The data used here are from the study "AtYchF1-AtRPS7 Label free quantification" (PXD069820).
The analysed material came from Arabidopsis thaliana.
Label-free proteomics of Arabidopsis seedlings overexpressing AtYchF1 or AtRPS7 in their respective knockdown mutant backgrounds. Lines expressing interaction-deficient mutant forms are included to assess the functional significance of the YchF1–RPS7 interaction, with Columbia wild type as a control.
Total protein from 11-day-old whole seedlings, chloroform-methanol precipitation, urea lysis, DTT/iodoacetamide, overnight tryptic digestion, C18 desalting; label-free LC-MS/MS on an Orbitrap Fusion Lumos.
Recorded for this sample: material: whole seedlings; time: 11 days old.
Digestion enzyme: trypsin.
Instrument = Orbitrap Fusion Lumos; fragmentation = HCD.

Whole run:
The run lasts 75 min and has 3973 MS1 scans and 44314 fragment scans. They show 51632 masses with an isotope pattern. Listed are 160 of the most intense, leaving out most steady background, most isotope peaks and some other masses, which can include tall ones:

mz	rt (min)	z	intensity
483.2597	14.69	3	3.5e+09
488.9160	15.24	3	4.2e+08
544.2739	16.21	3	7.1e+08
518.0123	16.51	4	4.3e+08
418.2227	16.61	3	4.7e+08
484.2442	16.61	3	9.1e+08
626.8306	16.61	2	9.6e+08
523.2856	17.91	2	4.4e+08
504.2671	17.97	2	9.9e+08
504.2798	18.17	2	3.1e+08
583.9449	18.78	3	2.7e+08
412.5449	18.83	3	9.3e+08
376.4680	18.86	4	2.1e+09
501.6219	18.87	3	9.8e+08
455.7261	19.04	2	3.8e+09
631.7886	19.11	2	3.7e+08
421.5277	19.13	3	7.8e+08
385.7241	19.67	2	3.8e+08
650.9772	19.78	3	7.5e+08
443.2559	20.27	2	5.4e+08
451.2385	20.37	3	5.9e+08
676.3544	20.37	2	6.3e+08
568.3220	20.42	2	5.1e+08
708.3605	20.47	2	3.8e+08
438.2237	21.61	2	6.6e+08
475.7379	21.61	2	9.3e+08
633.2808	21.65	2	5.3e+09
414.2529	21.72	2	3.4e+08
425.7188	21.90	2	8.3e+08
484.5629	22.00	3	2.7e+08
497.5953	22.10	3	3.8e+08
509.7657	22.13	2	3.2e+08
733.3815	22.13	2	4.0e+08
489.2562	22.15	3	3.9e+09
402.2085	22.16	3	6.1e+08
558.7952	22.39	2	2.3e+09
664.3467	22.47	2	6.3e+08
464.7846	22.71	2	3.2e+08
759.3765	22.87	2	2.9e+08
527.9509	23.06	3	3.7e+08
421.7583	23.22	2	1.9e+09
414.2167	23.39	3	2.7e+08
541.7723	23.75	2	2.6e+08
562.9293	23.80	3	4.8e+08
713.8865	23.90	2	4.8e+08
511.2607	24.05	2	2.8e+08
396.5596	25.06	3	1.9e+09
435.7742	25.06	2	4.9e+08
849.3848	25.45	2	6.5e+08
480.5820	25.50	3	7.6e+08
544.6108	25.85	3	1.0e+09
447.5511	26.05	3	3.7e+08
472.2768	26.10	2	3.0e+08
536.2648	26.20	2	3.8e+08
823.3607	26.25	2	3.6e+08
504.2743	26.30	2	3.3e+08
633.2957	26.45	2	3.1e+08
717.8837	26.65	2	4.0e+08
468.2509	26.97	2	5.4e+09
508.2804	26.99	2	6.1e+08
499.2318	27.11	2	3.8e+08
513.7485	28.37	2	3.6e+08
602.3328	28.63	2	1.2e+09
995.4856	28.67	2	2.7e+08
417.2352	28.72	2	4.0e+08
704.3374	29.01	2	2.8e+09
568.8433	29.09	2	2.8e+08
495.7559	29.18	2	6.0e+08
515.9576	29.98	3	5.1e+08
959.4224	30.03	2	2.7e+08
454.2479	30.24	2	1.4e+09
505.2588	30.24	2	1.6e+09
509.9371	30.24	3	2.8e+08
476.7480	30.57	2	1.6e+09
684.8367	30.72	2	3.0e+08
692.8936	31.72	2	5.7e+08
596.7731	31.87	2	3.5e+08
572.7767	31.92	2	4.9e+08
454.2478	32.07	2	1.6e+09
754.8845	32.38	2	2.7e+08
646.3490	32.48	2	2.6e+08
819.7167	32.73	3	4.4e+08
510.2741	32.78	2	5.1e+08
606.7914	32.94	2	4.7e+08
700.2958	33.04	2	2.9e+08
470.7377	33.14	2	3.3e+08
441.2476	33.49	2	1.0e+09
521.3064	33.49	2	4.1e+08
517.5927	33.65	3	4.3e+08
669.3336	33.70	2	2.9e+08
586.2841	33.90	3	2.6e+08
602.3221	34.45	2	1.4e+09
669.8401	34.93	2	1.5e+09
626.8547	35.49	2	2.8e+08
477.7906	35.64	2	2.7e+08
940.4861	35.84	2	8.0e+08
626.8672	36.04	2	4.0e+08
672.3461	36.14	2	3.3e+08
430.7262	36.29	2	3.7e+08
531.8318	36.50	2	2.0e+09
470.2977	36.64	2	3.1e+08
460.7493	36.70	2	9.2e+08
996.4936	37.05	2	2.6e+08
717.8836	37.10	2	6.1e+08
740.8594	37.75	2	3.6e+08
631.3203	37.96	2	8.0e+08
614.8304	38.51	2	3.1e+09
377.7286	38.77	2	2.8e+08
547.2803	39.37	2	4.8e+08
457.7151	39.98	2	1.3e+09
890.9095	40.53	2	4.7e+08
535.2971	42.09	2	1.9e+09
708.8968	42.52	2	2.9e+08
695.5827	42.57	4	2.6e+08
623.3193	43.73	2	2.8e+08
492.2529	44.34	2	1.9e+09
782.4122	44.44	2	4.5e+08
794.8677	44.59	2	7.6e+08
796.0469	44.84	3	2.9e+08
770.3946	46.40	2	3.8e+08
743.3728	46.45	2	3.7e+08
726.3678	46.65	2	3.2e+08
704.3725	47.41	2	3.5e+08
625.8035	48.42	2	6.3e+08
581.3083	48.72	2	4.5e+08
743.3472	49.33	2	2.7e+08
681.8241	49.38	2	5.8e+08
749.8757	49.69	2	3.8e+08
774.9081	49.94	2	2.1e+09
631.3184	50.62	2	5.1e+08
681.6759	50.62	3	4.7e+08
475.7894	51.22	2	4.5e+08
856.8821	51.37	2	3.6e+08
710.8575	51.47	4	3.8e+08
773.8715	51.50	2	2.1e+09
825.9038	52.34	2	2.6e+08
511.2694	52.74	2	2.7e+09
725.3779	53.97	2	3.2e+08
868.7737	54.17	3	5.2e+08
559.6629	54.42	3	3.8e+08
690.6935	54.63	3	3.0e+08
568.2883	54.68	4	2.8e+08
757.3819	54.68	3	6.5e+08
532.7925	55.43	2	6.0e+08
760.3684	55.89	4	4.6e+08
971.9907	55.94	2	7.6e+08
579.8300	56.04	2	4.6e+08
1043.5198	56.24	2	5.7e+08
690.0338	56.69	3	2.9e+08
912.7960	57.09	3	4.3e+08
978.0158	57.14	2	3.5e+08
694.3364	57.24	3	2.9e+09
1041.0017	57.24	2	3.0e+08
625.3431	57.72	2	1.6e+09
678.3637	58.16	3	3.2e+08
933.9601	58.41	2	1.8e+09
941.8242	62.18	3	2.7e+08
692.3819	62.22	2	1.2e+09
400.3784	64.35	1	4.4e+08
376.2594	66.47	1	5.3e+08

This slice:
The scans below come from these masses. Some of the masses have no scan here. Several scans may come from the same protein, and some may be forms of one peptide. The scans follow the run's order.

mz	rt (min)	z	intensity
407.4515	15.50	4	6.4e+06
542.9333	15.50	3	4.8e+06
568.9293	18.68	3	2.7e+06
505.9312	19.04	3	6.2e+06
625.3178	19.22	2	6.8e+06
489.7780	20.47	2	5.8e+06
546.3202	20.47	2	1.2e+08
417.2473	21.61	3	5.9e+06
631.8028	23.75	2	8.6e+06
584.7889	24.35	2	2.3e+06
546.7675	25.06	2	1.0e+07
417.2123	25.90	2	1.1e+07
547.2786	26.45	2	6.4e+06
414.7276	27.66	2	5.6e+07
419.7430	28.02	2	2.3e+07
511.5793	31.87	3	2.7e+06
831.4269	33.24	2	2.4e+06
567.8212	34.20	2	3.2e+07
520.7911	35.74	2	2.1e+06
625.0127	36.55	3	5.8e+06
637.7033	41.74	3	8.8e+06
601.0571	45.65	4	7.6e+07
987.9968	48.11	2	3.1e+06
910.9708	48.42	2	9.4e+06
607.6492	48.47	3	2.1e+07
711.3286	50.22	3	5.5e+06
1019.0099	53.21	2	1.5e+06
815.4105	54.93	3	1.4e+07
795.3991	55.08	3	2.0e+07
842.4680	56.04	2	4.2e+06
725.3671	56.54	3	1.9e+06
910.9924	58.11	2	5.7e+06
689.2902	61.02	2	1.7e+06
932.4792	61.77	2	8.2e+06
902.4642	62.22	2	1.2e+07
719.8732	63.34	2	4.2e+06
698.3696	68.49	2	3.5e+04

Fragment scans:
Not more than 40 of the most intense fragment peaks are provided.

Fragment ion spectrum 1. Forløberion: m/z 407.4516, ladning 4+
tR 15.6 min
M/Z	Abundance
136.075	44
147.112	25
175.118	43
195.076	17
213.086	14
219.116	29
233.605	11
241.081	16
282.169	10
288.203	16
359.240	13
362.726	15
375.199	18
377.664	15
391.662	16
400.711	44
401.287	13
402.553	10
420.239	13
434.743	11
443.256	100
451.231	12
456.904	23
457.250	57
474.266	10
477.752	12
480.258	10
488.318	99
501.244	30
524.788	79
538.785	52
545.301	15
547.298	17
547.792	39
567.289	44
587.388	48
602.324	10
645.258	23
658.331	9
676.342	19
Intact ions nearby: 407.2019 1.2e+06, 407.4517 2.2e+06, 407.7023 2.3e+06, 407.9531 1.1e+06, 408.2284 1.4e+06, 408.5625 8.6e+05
Peaks accounted for: y1 at 175.118; y2 at 288.203; y3 at 401.287; y4 at 488.318; y5 at 587.388; y6++ at 362.726; y7++ at 420.239; y8++ at 477.752; y12+++ at 456.904; y12-NH3++ at 676.342; b2-H2O at 241.081
Best hit: EESRGNDDHVSLIR
Probability correct: 0.99
Protein: 14-3-3-like protein GF14 chi (GRF1, P42643)

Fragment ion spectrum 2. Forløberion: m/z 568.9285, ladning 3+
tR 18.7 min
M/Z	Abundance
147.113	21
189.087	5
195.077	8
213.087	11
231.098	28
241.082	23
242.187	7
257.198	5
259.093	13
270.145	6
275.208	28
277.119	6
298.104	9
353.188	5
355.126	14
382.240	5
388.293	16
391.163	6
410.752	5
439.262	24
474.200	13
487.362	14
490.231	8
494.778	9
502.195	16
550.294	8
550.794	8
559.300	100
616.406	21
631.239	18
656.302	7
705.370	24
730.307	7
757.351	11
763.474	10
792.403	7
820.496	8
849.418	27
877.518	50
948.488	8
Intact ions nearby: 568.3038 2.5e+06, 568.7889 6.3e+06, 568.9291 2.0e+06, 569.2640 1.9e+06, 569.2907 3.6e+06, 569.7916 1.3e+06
Peaks accounted for: y1 at 147.113; y6 at 656.302; y7 at 757.351
Best hit: YDKSPEEVTGEEHGK
Probability correct: 0.60
Protein: PYK10-binding protein 1 (PBP1, O04314) (or a close relative), if the peptide is right

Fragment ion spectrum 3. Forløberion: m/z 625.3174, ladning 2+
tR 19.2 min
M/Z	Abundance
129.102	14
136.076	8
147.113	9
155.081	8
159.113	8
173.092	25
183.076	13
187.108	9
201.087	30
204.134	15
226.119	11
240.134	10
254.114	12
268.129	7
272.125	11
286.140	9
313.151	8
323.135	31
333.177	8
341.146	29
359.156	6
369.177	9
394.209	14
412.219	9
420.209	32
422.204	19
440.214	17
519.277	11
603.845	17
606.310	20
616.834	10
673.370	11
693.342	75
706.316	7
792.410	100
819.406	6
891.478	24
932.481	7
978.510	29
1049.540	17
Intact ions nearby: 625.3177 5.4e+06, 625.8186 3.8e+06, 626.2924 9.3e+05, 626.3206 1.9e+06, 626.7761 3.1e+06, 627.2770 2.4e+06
Peaks accounted for: y1 at 147.113; y2 at 204.134; y3 at 333.177; y4 at 420.209; y5 at 519.277; y6 at 606.310; y7 at 693.342; y8 at 792.410; y9 at 891.478; y10 at 978.510; y11 at 1049.540; b2 at 201.087; b3 at 272.125; b4 at 359.156; y1-H2O at 129.102; y2-NH3 at 187.108; b2-H2O at 183.076; b3-H2O at 254.114; b4-H2O at 341.146; b5-H2O at 440.214; a2 at 173.092
Best hit: EAASVVSSVSEGK
Probability correct: 0.99
Protein: Glycine--tRNA ligase, mitochondrial 1 (At1g29880, O23627)

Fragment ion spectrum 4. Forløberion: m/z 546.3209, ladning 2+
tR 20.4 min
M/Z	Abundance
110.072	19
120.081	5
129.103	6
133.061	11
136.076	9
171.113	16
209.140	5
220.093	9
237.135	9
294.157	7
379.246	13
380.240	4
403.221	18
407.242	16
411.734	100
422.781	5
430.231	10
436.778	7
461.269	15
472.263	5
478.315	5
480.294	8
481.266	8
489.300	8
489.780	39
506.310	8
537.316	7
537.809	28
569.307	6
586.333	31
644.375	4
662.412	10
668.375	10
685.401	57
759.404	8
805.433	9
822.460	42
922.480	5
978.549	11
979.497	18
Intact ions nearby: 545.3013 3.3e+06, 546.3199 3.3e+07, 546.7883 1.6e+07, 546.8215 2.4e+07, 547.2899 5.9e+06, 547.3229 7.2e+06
Peaks accounted for: y1 at 133.061; y2 at 220.093; y4 at 430.231; y5 at 586.333; y6 at 685.401; y7 at 822.460; y7++ at 411.734; y8++ at 461.269; y9 at 978.549; y9++ at 489.780; b2 at 171.113; b4 at 407.242; b5 at 506.310; b6 at 662.412; b7++ at 380.240; b8++ at 436.778; b9++ at 480.294; y5-NH3 at 569.307; y6-NH3 at 668.375; y7-NH3 at 805.433; y7-NH3++ at 403.221; y9-NH3++ at 481.266; a4 at 379.246; a5 at 478.315; p-H2O++ at 537.316; p-NH3++ at 537.809; internal VH-CO at 209.140; internal VH at 237.135; internal GVH at 294.157; imm. H at 110.072
Best hit: IGVHVRPLSN
Probability correct: 0.99
Protein: PYK10-binding protein 1 (PBP1, O04314)

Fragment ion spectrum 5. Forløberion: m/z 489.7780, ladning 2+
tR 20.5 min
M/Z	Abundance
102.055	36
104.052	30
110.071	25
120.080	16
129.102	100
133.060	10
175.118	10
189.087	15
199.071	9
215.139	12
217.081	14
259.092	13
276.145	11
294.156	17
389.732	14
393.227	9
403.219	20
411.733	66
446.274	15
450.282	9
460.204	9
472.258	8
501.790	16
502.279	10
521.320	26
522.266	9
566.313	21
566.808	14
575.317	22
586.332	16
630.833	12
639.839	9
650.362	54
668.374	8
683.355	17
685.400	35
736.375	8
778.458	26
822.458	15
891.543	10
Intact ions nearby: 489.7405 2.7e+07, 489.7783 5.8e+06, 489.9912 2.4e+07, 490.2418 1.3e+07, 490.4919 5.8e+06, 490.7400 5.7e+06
Relative to scan 4, the neutral mass is about 113.09 Da lighter. The two peak together, so the shorter may have broken off the longer in the ion source. The peaks in common include that scan's y1, y5, y6, y7 and y7++. Moved by the same mass: that scan's b4 to 294.156 (b3 here), b5 to 393.227 (b4 here).
Peaks accounted for: y1 at 133.060; y5 at 586.332; y6 at 685.400; y7 at 822.458; y7++ at 411.733; b3 at 294.156; b4 at 393.227; y6-NH3 at 668.374; y7-NH3++ at 403.219; b3-H2O at 276.145; a2 at 129.102; imm. H at 110.071
Best hit: GVHVRPLSN
Probability correct: 0.98
Protein: PYK10-binding protein 1 (PBP1, O04314)

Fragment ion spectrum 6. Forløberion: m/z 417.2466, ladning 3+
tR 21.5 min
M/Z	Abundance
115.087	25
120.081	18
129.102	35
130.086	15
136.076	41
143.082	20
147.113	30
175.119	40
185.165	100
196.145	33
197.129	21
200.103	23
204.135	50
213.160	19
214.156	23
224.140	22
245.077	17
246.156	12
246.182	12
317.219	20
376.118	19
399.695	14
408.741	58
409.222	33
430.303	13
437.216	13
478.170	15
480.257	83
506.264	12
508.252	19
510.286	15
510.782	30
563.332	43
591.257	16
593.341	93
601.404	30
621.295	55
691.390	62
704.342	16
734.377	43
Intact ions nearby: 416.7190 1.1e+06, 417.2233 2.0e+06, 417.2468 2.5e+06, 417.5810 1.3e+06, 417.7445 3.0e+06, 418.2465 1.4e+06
Peaks accounted for: y1 at 147.113; y2 at 204.135; y3 at 317.219; y4 at 430.303; b2 at 213.160; y1-H2O at 129.102; y1-NH3 at 130.086; y9-H2O++ at 510.286; y9-NH3++ at 510.782; a2 at 185.165
Best hit: VIQDNHIIIGK
Probability correct: 0.99
Protein: RRM domain-containing protein (C24_LOCUS24044, A0A5S9Y9L8)

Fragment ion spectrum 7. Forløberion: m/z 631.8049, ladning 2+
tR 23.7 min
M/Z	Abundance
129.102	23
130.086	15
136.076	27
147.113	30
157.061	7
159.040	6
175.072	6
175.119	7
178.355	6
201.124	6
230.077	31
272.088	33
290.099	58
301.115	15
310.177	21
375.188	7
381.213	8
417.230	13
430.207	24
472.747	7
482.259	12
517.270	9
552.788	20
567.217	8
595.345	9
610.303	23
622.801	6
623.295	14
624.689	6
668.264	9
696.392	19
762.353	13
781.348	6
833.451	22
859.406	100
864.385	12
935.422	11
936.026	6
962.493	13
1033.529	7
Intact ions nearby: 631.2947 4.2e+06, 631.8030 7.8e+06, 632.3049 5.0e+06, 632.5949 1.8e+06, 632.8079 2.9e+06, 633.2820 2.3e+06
Peaks accounted for: y1 at 147.113; y2 at 310.177; y3 at 381.213; y4 at 482.259; y5 at 595.345; y6 at 696.392; y7 at 833.451; y7++ at 417.230; y8 at 962.493; y9 at 1033.529; y9++ at 517.270; y10++ at 552.788; b1 at 159.040; b2 at 230.077; b3 at 301.115; b5 at 567.217; b6 at 668.264; b7 at 781.348; y1-H2O at 129.102; y1-NH3 at 130.086; y8-H2O++ at 472.747; b8-H2O at 864.385; b9-H2O at 935.422; p-H2O++ at 622.801; p-NH3++ at 623.295; imm. Y at 136.076
Best hit: (+43.01)-DAAEHTLTAYK
Probability correct: 0.90
Protein: 14-3-3-like protein GF14 chi (GRF1, P42643) (or a close relative)

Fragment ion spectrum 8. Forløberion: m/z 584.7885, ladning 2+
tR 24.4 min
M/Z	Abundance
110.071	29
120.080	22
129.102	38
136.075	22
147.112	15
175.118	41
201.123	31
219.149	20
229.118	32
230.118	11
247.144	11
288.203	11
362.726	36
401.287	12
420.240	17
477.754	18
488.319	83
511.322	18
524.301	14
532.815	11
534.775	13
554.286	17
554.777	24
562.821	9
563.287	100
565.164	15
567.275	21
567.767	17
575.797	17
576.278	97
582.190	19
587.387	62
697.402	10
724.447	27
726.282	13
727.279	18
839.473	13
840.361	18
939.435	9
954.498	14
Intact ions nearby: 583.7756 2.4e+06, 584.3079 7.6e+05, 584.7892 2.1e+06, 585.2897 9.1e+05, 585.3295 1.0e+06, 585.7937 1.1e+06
Relative to scan 1, this peptide measures about 458.21 Da lighter. The peaks in common include that scan's y1, y2, y3, y4, y5, y6++, y7++ and y8++.
Peaks accounted for: y1 at 175.118; y2 at 288.203; y3 at 401.287; y4 at 488.319; y5 at 587.387; y6 at 724.447; y6++ at 362.726; y7 at 839.473; y7++ at 420.240; y8 at 954.498; y8++ at 477.754; y9++ at 534.775; b5 at 582.190; b5-NH3 at 565.164; p-NH3++ at 576.278; internal SL at 201.123; imm. H at 110.071
Best hit: (+43.01)-GNDDHVSLIR
Probability correct: 0.90
Protein: 14-3-3-like protein GF14 chi (GRF1, P42643)

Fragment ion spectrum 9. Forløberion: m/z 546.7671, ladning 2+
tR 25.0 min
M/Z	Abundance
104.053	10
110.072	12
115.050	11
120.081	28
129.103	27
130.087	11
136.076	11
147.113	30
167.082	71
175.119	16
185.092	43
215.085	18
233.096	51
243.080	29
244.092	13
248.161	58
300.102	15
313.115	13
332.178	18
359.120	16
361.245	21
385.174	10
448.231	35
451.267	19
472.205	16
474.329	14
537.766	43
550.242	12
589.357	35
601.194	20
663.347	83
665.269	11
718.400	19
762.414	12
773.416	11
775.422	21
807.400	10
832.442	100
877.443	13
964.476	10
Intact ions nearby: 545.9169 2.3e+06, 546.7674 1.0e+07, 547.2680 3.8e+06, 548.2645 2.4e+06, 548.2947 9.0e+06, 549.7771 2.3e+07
Peaks accounted for: y1 at 147.113; y2 at 248.161; y3 at 361.245; y4 at 474.329; y5 at 589.357; y6 at 718.400; y7 at 775.422; y8 at 832.442; y1-H2O at 129.103; y1-NH3 at 130.087; b2-H2O at 243.080; b3-H2O at 300.102; b6-H2O at 601.194; a2 at 233.096; p-H2O++ at 537.766; internal GG at 115.050; internal GGE at 244.092; internal GGED at 359.120; imm. M at 104.053
Best hit: EMGGEDLITK
Probability correct: 0.99
Protein: Methylesterase 10 (MES10, Q8S9K8)

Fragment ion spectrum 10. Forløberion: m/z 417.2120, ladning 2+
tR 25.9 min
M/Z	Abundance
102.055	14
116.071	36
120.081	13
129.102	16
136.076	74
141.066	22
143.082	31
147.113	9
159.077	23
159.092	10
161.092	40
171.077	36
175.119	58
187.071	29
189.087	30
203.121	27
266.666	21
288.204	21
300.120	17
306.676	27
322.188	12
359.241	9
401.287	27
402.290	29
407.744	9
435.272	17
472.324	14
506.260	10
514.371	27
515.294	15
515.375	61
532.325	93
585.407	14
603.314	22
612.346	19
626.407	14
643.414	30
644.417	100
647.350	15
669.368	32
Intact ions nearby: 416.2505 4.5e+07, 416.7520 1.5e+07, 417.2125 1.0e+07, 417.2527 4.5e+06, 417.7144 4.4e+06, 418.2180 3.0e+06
Peaks accounted for: y1 at 175.119; y2 at 322.188; y3 at 435.272; y4 at 532.325; y4++ at 266.666; y5 at 647.350; b2 at 187.071; y4-NH3 at 515.294; a2 at 159.077; imm. F at 120.081
Best hit: ADDPLFR
Probability correct: 0.99
Protein: Proteasome subunit alpha type-6-B (PAA2, O81147)

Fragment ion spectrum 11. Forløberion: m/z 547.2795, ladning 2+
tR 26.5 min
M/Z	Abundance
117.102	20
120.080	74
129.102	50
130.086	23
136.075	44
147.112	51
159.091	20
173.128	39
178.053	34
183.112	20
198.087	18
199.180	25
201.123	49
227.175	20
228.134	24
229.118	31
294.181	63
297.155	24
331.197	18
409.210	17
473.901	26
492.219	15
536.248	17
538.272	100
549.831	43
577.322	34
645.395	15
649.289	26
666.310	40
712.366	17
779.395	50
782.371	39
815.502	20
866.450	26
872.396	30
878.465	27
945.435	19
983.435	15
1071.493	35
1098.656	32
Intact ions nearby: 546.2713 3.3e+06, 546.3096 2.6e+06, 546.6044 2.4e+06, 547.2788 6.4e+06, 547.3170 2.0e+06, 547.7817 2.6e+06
Peaks accounted for: y1 at 147.112; y2 at 294.181; y3 at 409.210; y5 at 666.310; y6 at 779.395; y7 at 878.465; y1-H2O at 129.102; y1-NH3 at 130.086; y5-NH3 at 649.289; b2-H2O at 198.087; b3-H2O at 297.155; b7-H2O at 782.371; p-H2O++ at 538.272; imm. F at 120.080
Best hit: QSVLQEDFK
Probability correct: 0.99
Protein: Proteasome subunit alpha type-6-B (PAA2, O81147) (or a close relative)

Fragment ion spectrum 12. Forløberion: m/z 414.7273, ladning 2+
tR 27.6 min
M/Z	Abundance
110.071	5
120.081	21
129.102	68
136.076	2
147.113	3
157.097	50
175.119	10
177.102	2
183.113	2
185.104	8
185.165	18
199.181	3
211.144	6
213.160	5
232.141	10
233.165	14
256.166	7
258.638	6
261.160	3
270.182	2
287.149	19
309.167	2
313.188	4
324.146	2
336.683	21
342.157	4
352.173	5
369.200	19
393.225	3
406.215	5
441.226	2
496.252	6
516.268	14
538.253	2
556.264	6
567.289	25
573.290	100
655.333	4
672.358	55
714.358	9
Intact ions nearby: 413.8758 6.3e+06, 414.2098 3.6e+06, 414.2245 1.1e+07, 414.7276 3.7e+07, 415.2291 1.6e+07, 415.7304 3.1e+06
Peaks accounted for: y1 at 175.119; y2 at 232.141; y3 at 369.200; y4 at 516.268; y4++ at 258.638; y5 at 573.290; y5++ at 287.149; y6 at 672.358; y6++ at 336.683; b1 at 157.097; b2 at 256.166; b3 at 313.188; y3-NH3 at 352.173; y5-NH3 at 556.264; y6-NH3 at 655.333; a1 at 129.102; p-NH3++ at 406.215; internal GFH at 342.157; internal VGFH at 441.226; imm. H at 110.071; imm. F at 120.081
Best hit: (+43.01)-IVGFHGR
Probability correct: 0.45
Other contenders: (+43.01)-LVGFHGR (confidence 0.45)
I/L variants: identical fragment masses.
Protein: PYK10-binding protein 1 (PBP1, O04314) (or a close relative)

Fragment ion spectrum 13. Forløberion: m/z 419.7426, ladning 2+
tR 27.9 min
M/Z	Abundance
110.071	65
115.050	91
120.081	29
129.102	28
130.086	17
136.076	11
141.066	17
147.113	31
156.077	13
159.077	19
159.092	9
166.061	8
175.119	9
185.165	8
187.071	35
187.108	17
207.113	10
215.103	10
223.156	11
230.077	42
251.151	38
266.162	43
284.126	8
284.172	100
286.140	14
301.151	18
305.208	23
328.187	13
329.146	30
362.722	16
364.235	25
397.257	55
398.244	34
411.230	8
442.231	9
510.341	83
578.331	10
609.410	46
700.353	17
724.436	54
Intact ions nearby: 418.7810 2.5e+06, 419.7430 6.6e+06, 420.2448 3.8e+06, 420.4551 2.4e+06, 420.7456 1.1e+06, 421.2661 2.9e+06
Peaks accounted for: y1 at 147.113; y2 at 284.172; y3 at 397.257; y4 at 510.341; y5 at 609.410; y5++ at 305.208; y6 at 724.436; y6++ at 362.722; b1 at 115.050; b2 at 230.077; b3 at 329.146; b4 at 442.231; y1-H2O at 129.102; y1-NH3 at 130.086; y2-H2O at 266.162; a3 at 301.151; p-NH3++ at 411.230; internal DV-CO at 187.108; internal DV at 215.103; internal LH-CO at 223.156; internal LH at 251.151; internal DVL at 328.187; internal LLH at 364.235; imm. H at 110.071
Best hit: (+43.01)-ADVLLHK
Probability correct: 0.85
Protein: PYK10-binding protein 1 (PBP1, O04314)

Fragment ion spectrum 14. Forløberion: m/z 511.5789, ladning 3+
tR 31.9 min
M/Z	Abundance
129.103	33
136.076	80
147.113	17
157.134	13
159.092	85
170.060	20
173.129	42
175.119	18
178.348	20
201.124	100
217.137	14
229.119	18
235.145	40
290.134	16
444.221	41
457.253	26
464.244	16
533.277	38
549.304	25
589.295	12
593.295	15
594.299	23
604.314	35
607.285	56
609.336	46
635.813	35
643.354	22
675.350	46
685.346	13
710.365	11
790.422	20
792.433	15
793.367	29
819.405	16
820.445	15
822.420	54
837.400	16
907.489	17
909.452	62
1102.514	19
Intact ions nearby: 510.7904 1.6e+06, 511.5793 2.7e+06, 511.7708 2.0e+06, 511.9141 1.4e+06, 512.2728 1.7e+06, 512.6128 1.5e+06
Peaks accounted for: y1 at 147.113; y5 at 609.336; y9 at 1102.514; y1-H2O at 129.103; a2 at 290.134; imm. Y at 136.076; imm. W at 159.092
Best hit: WMISNYEPHEVK
Probability correct: 0.90
Protein: Methylesterase 10 (MES10, Q8S9K8)

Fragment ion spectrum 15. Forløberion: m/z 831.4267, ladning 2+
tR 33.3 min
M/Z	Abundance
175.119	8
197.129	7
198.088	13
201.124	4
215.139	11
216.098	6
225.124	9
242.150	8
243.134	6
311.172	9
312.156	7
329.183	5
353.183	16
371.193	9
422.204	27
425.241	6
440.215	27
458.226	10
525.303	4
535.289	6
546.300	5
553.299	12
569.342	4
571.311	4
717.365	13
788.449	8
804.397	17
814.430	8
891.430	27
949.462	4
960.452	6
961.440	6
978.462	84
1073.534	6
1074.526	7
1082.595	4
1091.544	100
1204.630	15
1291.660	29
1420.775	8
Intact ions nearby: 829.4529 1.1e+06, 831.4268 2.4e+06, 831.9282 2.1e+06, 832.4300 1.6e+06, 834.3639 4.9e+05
Peaks accounted for: y1 at 175.119; y5 at 546.300; y7 at 717.365; y8 at 804.397; y9 at 891.430; y10 at 978.462; y11 at 1091.544; y12 at 1204.630; y13 at 1291.660; b2 at 243.134; b3 at 371.193; b4 at 458.226; b5 at 571.311; y10-H2O at 960.452; y10-NH3 at 961.440; y11-H2O at 1073.534; y11-NH3 at 1074.526; b2-H2O at 225.124; b3-H2O at 353.183; b4-H2O at 440.215; b5-H2O at 553.299; a2 at 215.139; internal QS-H2O at 198.088; internal SI at 201.124; internal QS at 216.098; internal LQ at 242.150; internal LQS-H2O at 311.172; internal LQS at 329.183
Best hit: ELQSIISSSGNGSLNR
Probability correct: 0.99
Protein: Glycine--tRNA ligase, mitochondrial 1 (At1g29880, O23627)

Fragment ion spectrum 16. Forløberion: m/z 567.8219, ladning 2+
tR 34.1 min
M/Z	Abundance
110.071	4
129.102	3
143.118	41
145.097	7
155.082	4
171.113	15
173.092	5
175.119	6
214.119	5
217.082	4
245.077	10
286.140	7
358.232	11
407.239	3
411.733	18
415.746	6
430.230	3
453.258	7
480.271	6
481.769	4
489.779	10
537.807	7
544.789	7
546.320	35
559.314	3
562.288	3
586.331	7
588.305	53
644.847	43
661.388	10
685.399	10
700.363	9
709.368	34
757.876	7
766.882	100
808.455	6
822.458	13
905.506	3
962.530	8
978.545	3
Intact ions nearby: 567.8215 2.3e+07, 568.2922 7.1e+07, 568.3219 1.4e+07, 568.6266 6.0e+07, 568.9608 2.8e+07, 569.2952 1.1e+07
Peaks accounted for: y4 at 430.230; y5 at 586.331; y6 at 685.399; y7 at 822.458; y7++ at 411.733; y9 at 978.545; y9++ at 489.779; b2 at 214.119; a1 at 129.102; p-NH3++ at 559.314; imm. H at 110.071
Best hit: (+43.01)-IGVHVRPLSN
Probability correct: 0.35
Protein: PYK10-binding protein 1 (PBP1, O04314), if the peptide is right

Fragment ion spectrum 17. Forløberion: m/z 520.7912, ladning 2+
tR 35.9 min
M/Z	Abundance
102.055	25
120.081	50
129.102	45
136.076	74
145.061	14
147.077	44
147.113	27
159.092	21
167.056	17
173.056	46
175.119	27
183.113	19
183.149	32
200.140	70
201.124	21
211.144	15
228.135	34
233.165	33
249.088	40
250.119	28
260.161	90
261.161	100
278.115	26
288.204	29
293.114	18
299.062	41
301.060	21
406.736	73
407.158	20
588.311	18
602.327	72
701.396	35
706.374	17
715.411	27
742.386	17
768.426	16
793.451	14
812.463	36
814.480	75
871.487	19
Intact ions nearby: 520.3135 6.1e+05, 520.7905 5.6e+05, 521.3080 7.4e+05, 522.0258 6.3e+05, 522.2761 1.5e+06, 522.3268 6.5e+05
Peaks accounted for: y1 at 175.119; y5 at 602.327; y6 at 715.411; y7 at 812.463; y7++ at 406.736; a2 at 201.124; imm. E at 102.055
Best hit: LDPLGLEQR
Probability correct: 0.99
Protein: 2-oxoglutarate dehydrogenase, mitochondrial (At3g55410, F4IWV2)

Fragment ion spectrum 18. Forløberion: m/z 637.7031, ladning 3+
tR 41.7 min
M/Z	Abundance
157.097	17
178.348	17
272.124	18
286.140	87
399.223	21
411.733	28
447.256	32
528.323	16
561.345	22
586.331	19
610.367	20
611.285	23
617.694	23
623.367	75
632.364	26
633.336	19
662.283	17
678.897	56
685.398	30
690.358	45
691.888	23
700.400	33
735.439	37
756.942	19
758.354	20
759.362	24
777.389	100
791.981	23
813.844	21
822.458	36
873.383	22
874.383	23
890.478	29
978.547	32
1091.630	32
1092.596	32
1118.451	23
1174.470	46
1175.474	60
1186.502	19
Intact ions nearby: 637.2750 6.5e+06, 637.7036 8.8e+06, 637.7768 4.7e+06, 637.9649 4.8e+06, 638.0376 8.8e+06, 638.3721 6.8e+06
Peaks accounted for: y5 at 586.331; y6 at 685.398; y7 at 822.458; y7++ at 411.733; y9 at 978.547; y10 at 1091.630; y12++ at 700.400; y13++ at 756.942; b3 at 286.140; b4 at 399.223; y12-NH3++ at 691.888
Best hit: ADVLLHK(+43.01)IGVHVRPLSN
Probability correct: 0.40
Other contenders: (+43.01)-ADVLLHKIGVHVRPLSN (confidence 0.10)
The fragments leave the site open.
Protein: PYK10-binding protein 1 (PBP1, O04314), if the peptide is right

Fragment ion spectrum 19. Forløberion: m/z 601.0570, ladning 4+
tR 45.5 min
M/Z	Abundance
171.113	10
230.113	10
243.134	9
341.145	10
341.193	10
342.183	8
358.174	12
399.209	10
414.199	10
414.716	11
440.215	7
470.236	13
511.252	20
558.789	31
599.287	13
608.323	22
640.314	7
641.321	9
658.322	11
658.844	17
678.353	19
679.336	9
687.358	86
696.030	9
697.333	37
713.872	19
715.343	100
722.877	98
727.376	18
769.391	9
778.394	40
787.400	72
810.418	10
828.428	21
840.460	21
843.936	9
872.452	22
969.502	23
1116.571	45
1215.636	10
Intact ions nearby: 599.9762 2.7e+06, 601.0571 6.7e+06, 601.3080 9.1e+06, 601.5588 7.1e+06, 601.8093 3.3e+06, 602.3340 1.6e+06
Peaks accounted for: y3 at 341.193; y4 at 470.236; y6 at 727.376; y7 at 840.460; y8 at 969.502; y9 at 1116.571; y9++ at 558.789; y10 at 1215.636; y10++ at 608.323; y11++ at 658.844; y12++ at 687.358; y13++ at 722.877; y14++ at 787.400; y15++ at 843.936; y16++ at 872.452; b2 at 230.113; b4 at 414.199; b5 at 511.252; b6 at 658.322; b7 at 715.343; b8 at 828.428; y12-H2O++ at 678.353; y13-H2O++ at 713.872; y14-H2O++ at 778.394; b6-H2O at 640.314; b7-H2O at 697.333; b8-H2O at 810.418; internal GL at 171.113; internal LE at 243.134; internal PPF at 342.183
Best hit: QTSPPFGLEAGTVFELKEEGHK
Probability correct: 0.99
Protein: PYK10-binding protein 1 (PBP1, O04314)

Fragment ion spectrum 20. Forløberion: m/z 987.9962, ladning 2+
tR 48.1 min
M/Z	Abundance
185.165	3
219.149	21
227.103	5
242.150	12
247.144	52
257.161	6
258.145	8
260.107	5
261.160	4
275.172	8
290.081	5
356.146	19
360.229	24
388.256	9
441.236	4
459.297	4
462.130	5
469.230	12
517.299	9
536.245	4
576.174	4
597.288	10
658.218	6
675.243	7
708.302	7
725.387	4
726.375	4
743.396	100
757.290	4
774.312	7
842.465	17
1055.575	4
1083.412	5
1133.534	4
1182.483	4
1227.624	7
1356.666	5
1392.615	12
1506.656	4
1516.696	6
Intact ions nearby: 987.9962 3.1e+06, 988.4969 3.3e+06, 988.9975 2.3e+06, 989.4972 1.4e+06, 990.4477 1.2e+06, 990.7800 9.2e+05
Peaks accounted for: y2 at 275.172; y3 at 388.256; y4 at 517.299; y6 at 743.396; y7 at 842.465; y9 at 1055.575; y11 at 1227.624; y12 at 1356.666; y13 at 1516.696; b2 at 247.144; b3 at 360.229; b4 at 459.297; b10 at 1133.534; y2-H2O at 257.161; y2-NH3 at 258.145; y6-H2O at 725.387; y6-NH3 at 726.375; a2 at 219.149; internal PE at 227.103; internal IQ at 242.150; internal VC(+57.02) at 260.107; internal FI at 261.160; internal C(+57.02)E at 290.081; internal PEE at 356.146; internal C(+57.02)EGD at 462.130; internal PEEI at 469.230; internal PEEIQ at 597.288
Best hit: VFIVC(+57.02)EGDNVVPEEIQK
Probability correct: 0.99
Protein: Methylesterase 10 (MES10, Q8S9K8)

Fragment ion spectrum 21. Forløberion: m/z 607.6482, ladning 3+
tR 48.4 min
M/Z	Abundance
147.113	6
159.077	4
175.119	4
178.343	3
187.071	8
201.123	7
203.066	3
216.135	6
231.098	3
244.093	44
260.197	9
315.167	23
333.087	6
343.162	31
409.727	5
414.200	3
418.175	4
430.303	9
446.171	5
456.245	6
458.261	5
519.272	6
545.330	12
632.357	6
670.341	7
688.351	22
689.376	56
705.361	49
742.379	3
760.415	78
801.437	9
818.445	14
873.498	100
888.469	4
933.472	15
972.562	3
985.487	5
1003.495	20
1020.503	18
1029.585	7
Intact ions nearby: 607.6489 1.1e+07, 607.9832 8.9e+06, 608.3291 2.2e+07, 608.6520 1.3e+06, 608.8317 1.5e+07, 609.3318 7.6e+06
Peaks accounted for: y1 at 147.113; y2 at 260.197; y4 at 430.303; y5 at 545.330; y6 at 705.361; y7 at 818.445; y7++ at 409.727; y8 at 933.472; y9 at 1020.503; b2 at 216.135; b4 at 458.261; b6 at 688.351; b7 at 801.437; b8 at 888.469; b9 at 1003.495; b6-H2O at 670.341; b9-H2O at 985.487; internal C(+57.02)DG at 333.087; internal IC(+57.02)DG at 446.171
Best hit: SKIETELSDIC(+57.02)DGILK
Probability correct: 0.99
Protein: 14-3-3-like protein GF14 chi (GRF1, P42643)

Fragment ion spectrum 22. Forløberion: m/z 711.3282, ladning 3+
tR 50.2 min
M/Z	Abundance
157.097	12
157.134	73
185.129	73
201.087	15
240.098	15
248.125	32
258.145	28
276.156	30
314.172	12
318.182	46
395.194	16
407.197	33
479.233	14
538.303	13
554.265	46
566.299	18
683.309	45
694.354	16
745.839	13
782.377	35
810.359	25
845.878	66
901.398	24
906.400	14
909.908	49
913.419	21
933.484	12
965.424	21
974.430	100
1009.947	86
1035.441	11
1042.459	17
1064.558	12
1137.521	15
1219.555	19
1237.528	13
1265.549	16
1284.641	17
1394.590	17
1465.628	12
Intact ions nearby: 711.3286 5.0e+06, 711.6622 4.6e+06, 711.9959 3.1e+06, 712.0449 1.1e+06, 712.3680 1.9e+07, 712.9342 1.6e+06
Peaks accounted for: y2 at 276.156; y3 at 407.197; y4 at 554.265; y5 at 683.309; y6 at 782.377; y7 at 913.419; y8 at 1042.459; y11++ at 745.839; y12++ at 810.359; y13++ at 845.878; y14++ at 909.908; y15++ at 974.430; y16++ at 1009.947; b2 at 185.129; b3 at 314.172; b10 at 1219.555; y2-H2O at 258.145; y14-NH3++ at 901.398; y15-H2O++ at 965.424; a2 at 157.134; internal AE at 201.087
Best hit: LAEQAERYEEMVEFMEK
Probability correct: 0.99
Protein: 14-3-3-like protein GF14 chi (GRF1, P42643) (or a close relative)

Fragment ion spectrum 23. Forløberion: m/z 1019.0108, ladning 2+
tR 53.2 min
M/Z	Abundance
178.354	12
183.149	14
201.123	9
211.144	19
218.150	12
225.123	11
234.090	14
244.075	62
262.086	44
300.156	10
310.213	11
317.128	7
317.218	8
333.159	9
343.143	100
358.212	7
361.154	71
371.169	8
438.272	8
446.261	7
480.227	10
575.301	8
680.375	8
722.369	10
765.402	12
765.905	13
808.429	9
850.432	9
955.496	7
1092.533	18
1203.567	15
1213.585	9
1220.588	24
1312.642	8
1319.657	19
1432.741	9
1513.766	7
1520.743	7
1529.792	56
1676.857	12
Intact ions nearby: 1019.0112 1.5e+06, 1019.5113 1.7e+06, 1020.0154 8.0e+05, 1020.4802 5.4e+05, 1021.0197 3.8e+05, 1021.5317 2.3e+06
Peaks accounted for: y2 at 218.150; y3 at 317.218; y4 at 446.261; y5 at 575.301; y6 at 722.369; y7 at 850.432; y9 at 1092.533; y10 at 1220.588; y11 at 1319.657; y12 at 1432.741; y13 at 1529.792; y13++ at 765.402; y14 at 1676.857; b2 at 262.086; b3 at 361.154; y2-NH3 at 201.123; y10-NH3 at 1203.567; b2-H2O at 244.075; b3-H2O at 343.143; a2 at 234.090; a3 at 333.159; internal PL-CO at 183.149; internal PL at 211.144; internal EVA at 300.156; internal PLV at 310.213; internal FPL at 358.212; internal QNQ at 371.169; internal PLVQ at 438.272; internal PLVQNQ at 680.375; y13++ isotope at 765.905
Best hit: C(+57.02)TVFPLVQNQQFEEVAK
Probability correct: 0.99
Protein: Glycine--tRNA ligase, mitochondrial 1 (At1g29880, O23627)

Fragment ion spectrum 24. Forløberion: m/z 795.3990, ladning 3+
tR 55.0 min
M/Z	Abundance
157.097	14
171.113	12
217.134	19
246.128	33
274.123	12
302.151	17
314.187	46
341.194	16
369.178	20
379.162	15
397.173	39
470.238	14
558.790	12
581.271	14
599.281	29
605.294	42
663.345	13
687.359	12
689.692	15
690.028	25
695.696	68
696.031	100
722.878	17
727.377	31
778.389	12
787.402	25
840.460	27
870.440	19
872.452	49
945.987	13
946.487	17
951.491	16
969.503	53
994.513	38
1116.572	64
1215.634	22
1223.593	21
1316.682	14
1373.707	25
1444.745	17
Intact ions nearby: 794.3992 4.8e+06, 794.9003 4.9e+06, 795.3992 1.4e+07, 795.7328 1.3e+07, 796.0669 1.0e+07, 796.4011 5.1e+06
Against scan 19, the neutral mass is about 17.02 Da lighter. Shared peaks include that scan's y8, y9, y9++, y10, y12++, y13++, y14++ and y16++. Shifted by that mass: scan 19's b4 to 397.173.
Peaks accounted for: y3 at 341.194; y4 at 470.238; y5 at 599.281; y6 at 727.377; y7 at 840.460; y8 at 969.503; y9 at 1116.572; y9++ at 558.790; y10 at 1215.634; y11 at 1316.682; y12 at 1373.707; y12++ at 687.359; y13 at 1444.745; y13++ at 722.878; y14++ at 787.402; y16++ at 872.452; y17++ at 945.987; y18++ at 994.513; y19+++ at 695.696; b4 at 397.173; y5-H2O at 581.271; y8-H2O at 951.491; y14-H2O++ at 778.389; b4-H2O at 379.162; a4 at 369.178; internal GL at 171.113; internal PFG at 302.151; y19+++ isotope at 696.031; y17++ isotope at 946.487
Best hit: (-17.03)-QTSPPFGLEAGTVFELKEEGHK
Probability correct: 0.99
Protein: PYK10-binding protein 1 (PBP1, O04314)

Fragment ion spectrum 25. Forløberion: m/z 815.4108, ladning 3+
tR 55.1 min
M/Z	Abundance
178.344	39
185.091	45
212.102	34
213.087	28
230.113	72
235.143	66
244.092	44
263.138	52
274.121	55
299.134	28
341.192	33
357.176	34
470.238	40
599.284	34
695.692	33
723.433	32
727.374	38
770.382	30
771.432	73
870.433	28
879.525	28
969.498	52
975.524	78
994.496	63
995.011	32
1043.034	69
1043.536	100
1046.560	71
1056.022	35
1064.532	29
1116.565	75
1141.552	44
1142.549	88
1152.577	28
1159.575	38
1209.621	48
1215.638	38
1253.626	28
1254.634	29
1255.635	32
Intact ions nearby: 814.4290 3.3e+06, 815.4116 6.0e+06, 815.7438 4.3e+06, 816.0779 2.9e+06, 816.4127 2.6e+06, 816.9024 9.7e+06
Peaks accounted for: no assignments
Best hit: no confident match

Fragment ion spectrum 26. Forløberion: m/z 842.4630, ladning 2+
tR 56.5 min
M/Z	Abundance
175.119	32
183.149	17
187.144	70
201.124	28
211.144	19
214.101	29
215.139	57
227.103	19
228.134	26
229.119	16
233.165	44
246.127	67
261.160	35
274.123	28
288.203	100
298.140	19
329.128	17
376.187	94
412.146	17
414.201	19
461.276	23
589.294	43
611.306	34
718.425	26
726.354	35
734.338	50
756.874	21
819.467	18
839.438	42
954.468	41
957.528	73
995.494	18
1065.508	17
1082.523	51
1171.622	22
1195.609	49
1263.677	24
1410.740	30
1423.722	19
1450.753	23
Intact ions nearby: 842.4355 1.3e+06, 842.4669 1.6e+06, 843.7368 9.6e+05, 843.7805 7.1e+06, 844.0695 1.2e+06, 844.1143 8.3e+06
Peaks accounted for: y9 at 957.528; y11 at 1171.622; b2 at 215.139; b14 at 1450.753; b6-NH3 at 611.306; a2 at 187.144
Best hit: TILNADVPEAIEAISK
Probability correct: 0.90
Protein: Cell wall / vacuolar inhibitor of fructosidase 1 (C/VIF1, F4HWQ8)

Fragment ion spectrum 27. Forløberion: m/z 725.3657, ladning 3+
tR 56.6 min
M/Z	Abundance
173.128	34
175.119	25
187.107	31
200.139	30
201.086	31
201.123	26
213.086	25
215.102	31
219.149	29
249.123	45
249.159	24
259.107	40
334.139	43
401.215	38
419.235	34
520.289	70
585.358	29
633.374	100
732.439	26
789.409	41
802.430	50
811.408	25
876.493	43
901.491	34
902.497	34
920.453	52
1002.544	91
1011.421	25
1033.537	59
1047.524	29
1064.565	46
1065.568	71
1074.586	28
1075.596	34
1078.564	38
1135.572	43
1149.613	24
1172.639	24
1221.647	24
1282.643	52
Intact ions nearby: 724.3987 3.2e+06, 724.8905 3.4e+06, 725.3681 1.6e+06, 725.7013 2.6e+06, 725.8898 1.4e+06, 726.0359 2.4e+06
Peaks accounted for: y1 at 175.119; y4 at 520.289; y5 at 633.374; y6 at 732.439; y8 at 876.493; y11 at 1135.572; y12 at 1282.643; b2 at 215.102; y15-NH3++ at 811.408; a2 at 187.107
Best hit: VDGTYDKIFGSDGSVITMLR
Probability correct: 0.90
Protein: PYK10-binding protein 1 (PBP1, O04314)

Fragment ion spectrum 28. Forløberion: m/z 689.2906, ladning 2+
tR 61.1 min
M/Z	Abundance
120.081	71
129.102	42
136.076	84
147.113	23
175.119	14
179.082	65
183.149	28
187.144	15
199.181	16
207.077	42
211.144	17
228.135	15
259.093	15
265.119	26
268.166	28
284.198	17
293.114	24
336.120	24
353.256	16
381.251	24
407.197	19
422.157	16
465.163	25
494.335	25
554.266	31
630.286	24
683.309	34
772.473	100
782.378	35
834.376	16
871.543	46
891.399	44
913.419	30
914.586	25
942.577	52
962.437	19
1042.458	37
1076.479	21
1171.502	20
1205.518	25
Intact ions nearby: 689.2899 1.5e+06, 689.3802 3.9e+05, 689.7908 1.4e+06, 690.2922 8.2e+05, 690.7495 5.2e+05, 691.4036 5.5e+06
Against scan 22, the neutral mass is about 754.40 Da lighter. The peaks in common include scan 22's y3, y4, y5, y6, y7 and y8. Shifted by that mass: that scan's b10 to 465.163 (b3 here).
Peaks accounted for: y1 at 147.113; y3 at 407.197; y4 at 554.266; y5 at 683.309; y6 at 782.378; y7 at 913.419; y8 at 1042.458; y9 at 1171.502; b1 at 207.077; b2 at 336.120; b3 at 465.163; y1-H2O at 129.102; a1 at 179.082; internal EE at 259.093; imm. F at 120.081; imm. Y at 136.076
Best hit: (+43.01)-YEEMVEFMEK
Probability correct: 0.85
Protein: 14-3-3-like protein GF14 chi (GRF1, P42643) (or a close relative)

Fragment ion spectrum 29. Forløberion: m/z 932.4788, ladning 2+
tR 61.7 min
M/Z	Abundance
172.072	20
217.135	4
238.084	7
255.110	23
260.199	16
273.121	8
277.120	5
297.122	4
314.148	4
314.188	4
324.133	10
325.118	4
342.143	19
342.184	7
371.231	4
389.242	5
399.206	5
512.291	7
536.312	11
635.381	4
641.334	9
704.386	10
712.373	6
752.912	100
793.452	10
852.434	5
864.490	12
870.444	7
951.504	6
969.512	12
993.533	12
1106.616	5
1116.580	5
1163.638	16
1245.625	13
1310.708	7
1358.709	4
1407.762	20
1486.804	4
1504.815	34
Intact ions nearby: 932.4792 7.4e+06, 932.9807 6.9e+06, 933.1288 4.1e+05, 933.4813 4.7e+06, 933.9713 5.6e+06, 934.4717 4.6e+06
Peaks accounted for: y2 at 260.199; y3 at 389.242; y4 at 536.312; y5 at 635.381; y7 at 793.452; y8 at 864.490; y9 at 993.533; y10 at 1106.616; y11 at 1163.638; y12 at 1310.708; y13 at 1407.762; y13++ at 704.386; y14 at 1504.815; y14++ at 752.912; b1 at 172.072; b2 at 273.121; y3-H2O at 371.231; y14-H2O at 1486.804; b2-H2O at 255.110; b3-H2O at 342.143; internal FE at 277.120; internal PPF at 342.184; internal PPFG at 399.206; internal PPFGL at 512.291; internal PPFGLE at 641.334
Best hit: (+43.01)-QTSPPFGLEAGTVFELK
Probability correct: 0.90
Protein: PYK10-binding protein 1 (PBP1, O04314)

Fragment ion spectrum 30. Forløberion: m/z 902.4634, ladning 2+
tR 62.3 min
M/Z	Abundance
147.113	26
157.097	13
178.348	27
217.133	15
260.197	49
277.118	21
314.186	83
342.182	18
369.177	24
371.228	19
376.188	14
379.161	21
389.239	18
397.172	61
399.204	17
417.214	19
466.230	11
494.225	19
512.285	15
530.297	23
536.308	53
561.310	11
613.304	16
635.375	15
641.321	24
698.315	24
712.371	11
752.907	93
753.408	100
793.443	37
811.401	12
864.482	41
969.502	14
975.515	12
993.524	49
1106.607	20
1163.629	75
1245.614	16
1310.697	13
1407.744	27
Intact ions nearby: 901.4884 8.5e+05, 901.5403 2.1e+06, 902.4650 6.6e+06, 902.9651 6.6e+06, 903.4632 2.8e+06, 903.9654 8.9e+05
Relative to scan 24, the neutral mass is about 580.26 Da lighter. Recurring here: that scan's b4. Moved by the same mass: that scan's y6 to 147.113 (y1 here), y7 to 260.197 (y2 here), y8 to 389.239 (y3 here), y9 to 536.308 (y4 here), y10 to 635.375 (y5 here).
Peaks accounted for: y1 at 147.113; y2 at 260.197; y3 at 389.239; y4 at 536.308; y5 at 635.375; y7 at 793.443; y8 at 864.482; y9 at 993.524; y10 at 1106.607; y11 at 1163.629; y12 at 1310.697; y13 at 1407.744; y14++ at 752.907; b4 at 397.172; b5 at 494.225; b7 at 698.315; b8 at 811.401; y3-H2O at 371.228; y9-H2O at 975.515; b4-H2O at 379.161; a4 at 369.177; a5 at 466.230; internal FE at 277.118; internal PPF at 342.182; internal VFE at 376.188; internal PPFG at 399.204; internal PPFGL at 512.285; y14++ isotope at 753.408
Best hit: (-17.03)-QTSPPFGLEAGTVFELK
Probability correct: 0.99
Protein: PYK10-binding protein 1 (PBP1, O04314)

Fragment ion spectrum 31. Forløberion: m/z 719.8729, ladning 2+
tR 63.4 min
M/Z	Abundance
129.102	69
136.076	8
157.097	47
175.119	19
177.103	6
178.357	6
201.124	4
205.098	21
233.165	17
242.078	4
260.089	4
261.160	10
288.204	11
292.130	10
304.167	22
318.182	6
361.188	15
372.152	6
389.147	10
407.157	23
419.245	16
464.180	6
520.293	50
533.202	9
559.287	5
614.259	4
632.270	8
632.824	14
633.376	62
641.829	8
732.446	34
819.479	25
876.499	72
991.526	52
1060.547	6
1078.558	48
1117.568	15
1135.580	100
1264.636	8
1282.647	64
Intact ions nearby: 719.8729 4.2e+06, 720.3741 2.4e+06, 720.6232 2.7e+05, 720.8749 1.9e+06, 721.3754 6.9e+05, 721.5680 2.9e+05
Compared with scan 27, this peptide measures about 735.34 Da lighter. The peaks in common include that scan's y1, y4, y5, y6, y8, y11 and y12.
Peaks accounted for: y1 at 175.119; y2 at 288.204; y3 at 419.245; y4 at 520.293; y5 at 633.376; y6 at 732.446; y7 at 819.479; y8 at 876.499; y9 at 991.526; y10 at 1078.558; y11 at 1135.580; y12 at 1282.647; y12++ at 641.829; b1 at 157.097; b2 at 304.167; b3 at 361.188; b12 at 1264.636; y10-H2O at 1060.547; y11-H2O at 1117.568; y11-H2O++ at 559.287; y12-H2O++ at 632.824; a1 at 129.102; internal FG-CO at 177.103; internal FG at 205.098; internal GSD-H2O at 242.078; internal GSD at 260.089; internal FGS at 292.130; internal FGSD at 407.157
Best hit: (+43.01)-IFGSDGSVITMLR
Probability correct: 0.90
Protein: PYK10-binding protein 1 (PBP1, O04314) (or a close relative)

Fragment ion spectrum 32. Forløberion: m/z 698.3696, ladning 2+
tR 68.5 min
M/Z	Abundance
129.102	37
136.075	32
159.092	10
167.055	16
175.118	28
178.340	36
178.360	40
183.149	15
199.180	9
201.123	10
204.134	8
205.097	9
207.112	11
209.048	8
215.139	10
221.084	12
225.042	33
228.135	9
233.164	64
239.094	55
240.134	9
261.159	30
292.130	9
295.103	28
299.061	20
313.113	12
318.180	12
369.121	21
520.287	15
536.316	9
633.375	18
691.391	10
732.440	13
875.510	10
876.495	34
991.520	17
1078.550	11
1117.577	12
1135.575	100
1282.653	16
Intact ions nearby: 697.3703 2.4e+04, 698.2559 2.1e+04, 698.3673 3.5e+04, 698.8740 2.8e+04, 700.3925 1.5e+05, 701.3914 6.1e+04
Relative to scan 31, this peptide measures about 43.01 Da lighter. Recurring here: that scan's y4, y5, y6, y8, y9, y10, y11 and y12. Moved by the same mass: that scan's b2 to 261.159, b3 to 318.180.
Peaks accounted for: y1 at 175.118; y4 at 520.287; y5 at 633.375; y6 at 732.440; y8 at 876.495; y9 at 991.520; y10 at 1078.550; y11 at 1135.575; y12 at 1282.653; b2 at 261.159; b3 at 318.180; a2 at 233.164; internal FG at 205.097; internal IT at 215.139; internal FGS at 292.130
Best hit: IFGSDGSVITMLR
Probability correct: 0.99
Protein: PYK10-binding protein 1 (PBP1, O04314) (or a close relative)

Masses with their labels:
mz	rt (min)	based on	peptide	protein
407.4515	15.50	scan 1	EESRGNDDHVSLIR	GRF1
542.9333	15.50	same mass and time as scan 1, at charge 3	EESRGNDDHVSLIR	GRF1
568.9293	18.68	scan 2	YDKSPEEVTGEEHGK (uncertain)	PBP1 (or a close relative), if the peptide is right
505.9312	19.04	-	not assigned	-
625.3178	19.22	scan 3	EAASVVSSVSEGK	At1g29880
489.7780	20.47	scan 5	GVHVRPLSN	PBP1
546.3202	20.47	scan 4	IGVHVRPLSN	PBP1
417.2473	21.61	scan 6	VIQDNHIIIGK	RRM domain-containing protein (A0A5S9Y9L8)
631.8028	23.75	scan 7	(+43.01)-DAAEHTLTAYK	GRF1 (or a close relative)
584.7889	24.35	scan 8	(+43.01)-GNDDHVSLIR	GRF1
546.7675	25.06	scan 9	EMGGEDLITK	MES10
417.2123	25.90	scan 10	ADDPLFR	PAA2
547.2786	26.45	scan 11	QSVLQEDFK	PAA2 (or a close relative)
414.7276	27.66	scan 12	(+43.01)-IVGFHGR (I or L uncertain)	PBP1 (or a close relative)
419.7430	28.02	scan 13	(+43.01)-ADVLLHK	PBP1
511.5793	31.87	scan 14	WMISNYEPHEVK	MES10
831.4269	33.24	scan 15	ELQSIISSSGNGSLNR	At1g29880
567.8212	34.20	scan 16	(+43.01)-IGVHVRPLSN (only a guess)	PBP1, if the peptide is right
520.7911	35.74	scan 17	LDPLGLEQR	2-oxoglutarate dehydrogenase, mitochondrial (F4IWV2)
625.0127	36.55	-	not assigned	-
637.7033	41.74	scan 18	ADVLLHK(+43.01)IGVHVRPLSN (only a guess)	PBP1, if the peptide is right
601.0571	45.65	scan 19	QTSPPFGLEAGTVFELKEEGHK	PBP1
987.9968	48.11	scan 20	VFIVC(+57.02)EGDNVVPEEIQK	MES10
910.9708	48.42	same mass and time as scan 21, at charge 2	SKIETELSDIC(+57.02)DGILK	GRF1
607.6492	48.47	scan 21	SKIETELSDIC(+57.02)DGILK	GRF1
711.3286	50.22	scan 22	LAEQAERYEEMVEFMEK	GRF1 (or a close relative)
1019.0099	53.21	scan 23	C(+57.02)TVFPLVQNQQFEEVAK	At1g29880
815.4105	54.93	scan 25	not assigned	-
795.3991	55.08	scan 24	(-17.03)-QTSPPFGLEAGTVFELKEEGHK	PBP1
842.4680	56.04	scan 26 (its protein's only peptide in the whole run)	TILNADVPEAIEAISK	C/VIF1 (rests on one peptide)
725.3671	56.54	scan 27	VDGTYDKIFGSDGSVITMLR	PBP1
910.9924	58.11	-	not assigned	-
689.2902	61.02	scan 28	(+43.01)-YEEMVEFMEK	GRF1 (or a close relative)
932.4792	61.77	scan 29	(+43.01)-QTSPPFGLEAGTVFELK	PBP1
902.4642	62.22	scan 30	(-17.03)-QTSPPFGLEAGTVFELK	PBP1
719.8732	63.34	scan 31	(+43.01)-IFGSDGSVITMLR	PBP1 (or a close relative)
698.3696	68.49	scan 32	IFGSDGSVITMLR	PBP1 (or a close relative)

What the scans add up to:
- Scans 1, 7, 8, 21, 22 and 28: 6 peptides of 14-3-3-like protein GF14 chi (GRF1, P42643). These scans cover residues 19-35, 78-91, 95-110 and 151-161 of its 267 residues. 3 of the peptides could also come from a close relative.
- Scans 3, 15 and 23: 3 peptides of Glycine--tRNA ligase, mitochondrial 1 (At1g29880, O23627). These scans cover residues 98-113, 618-634 and 697-709 of its 729 residues.
- Scans 4, 5, 12, 13, 19, 24, 27, 29, 30, 31 and 32: 8 peptides of PYK10-binding protein 1 (PBP1, O04314). These scans cover residues 228-247 and 253-298 of its 298 residues. 2 of the peptides could also come from a close relative. Scans 2, 16 and 18 may belong here too.
- Scans 9, 14 and 20: 3 peptides of Methylesterase 10 (MES10, Q8S9K8). These scans cover residues 200-209 and 218-246 of its 275 residues.
- Scans 10 and 11: 2 peptides of Proteasome subunit alpha type-6-B (PAA2, O81147). These scans cover residues 203-211 and 222-228 of its 246 residues. 1 of the peptides could also come from a close relative.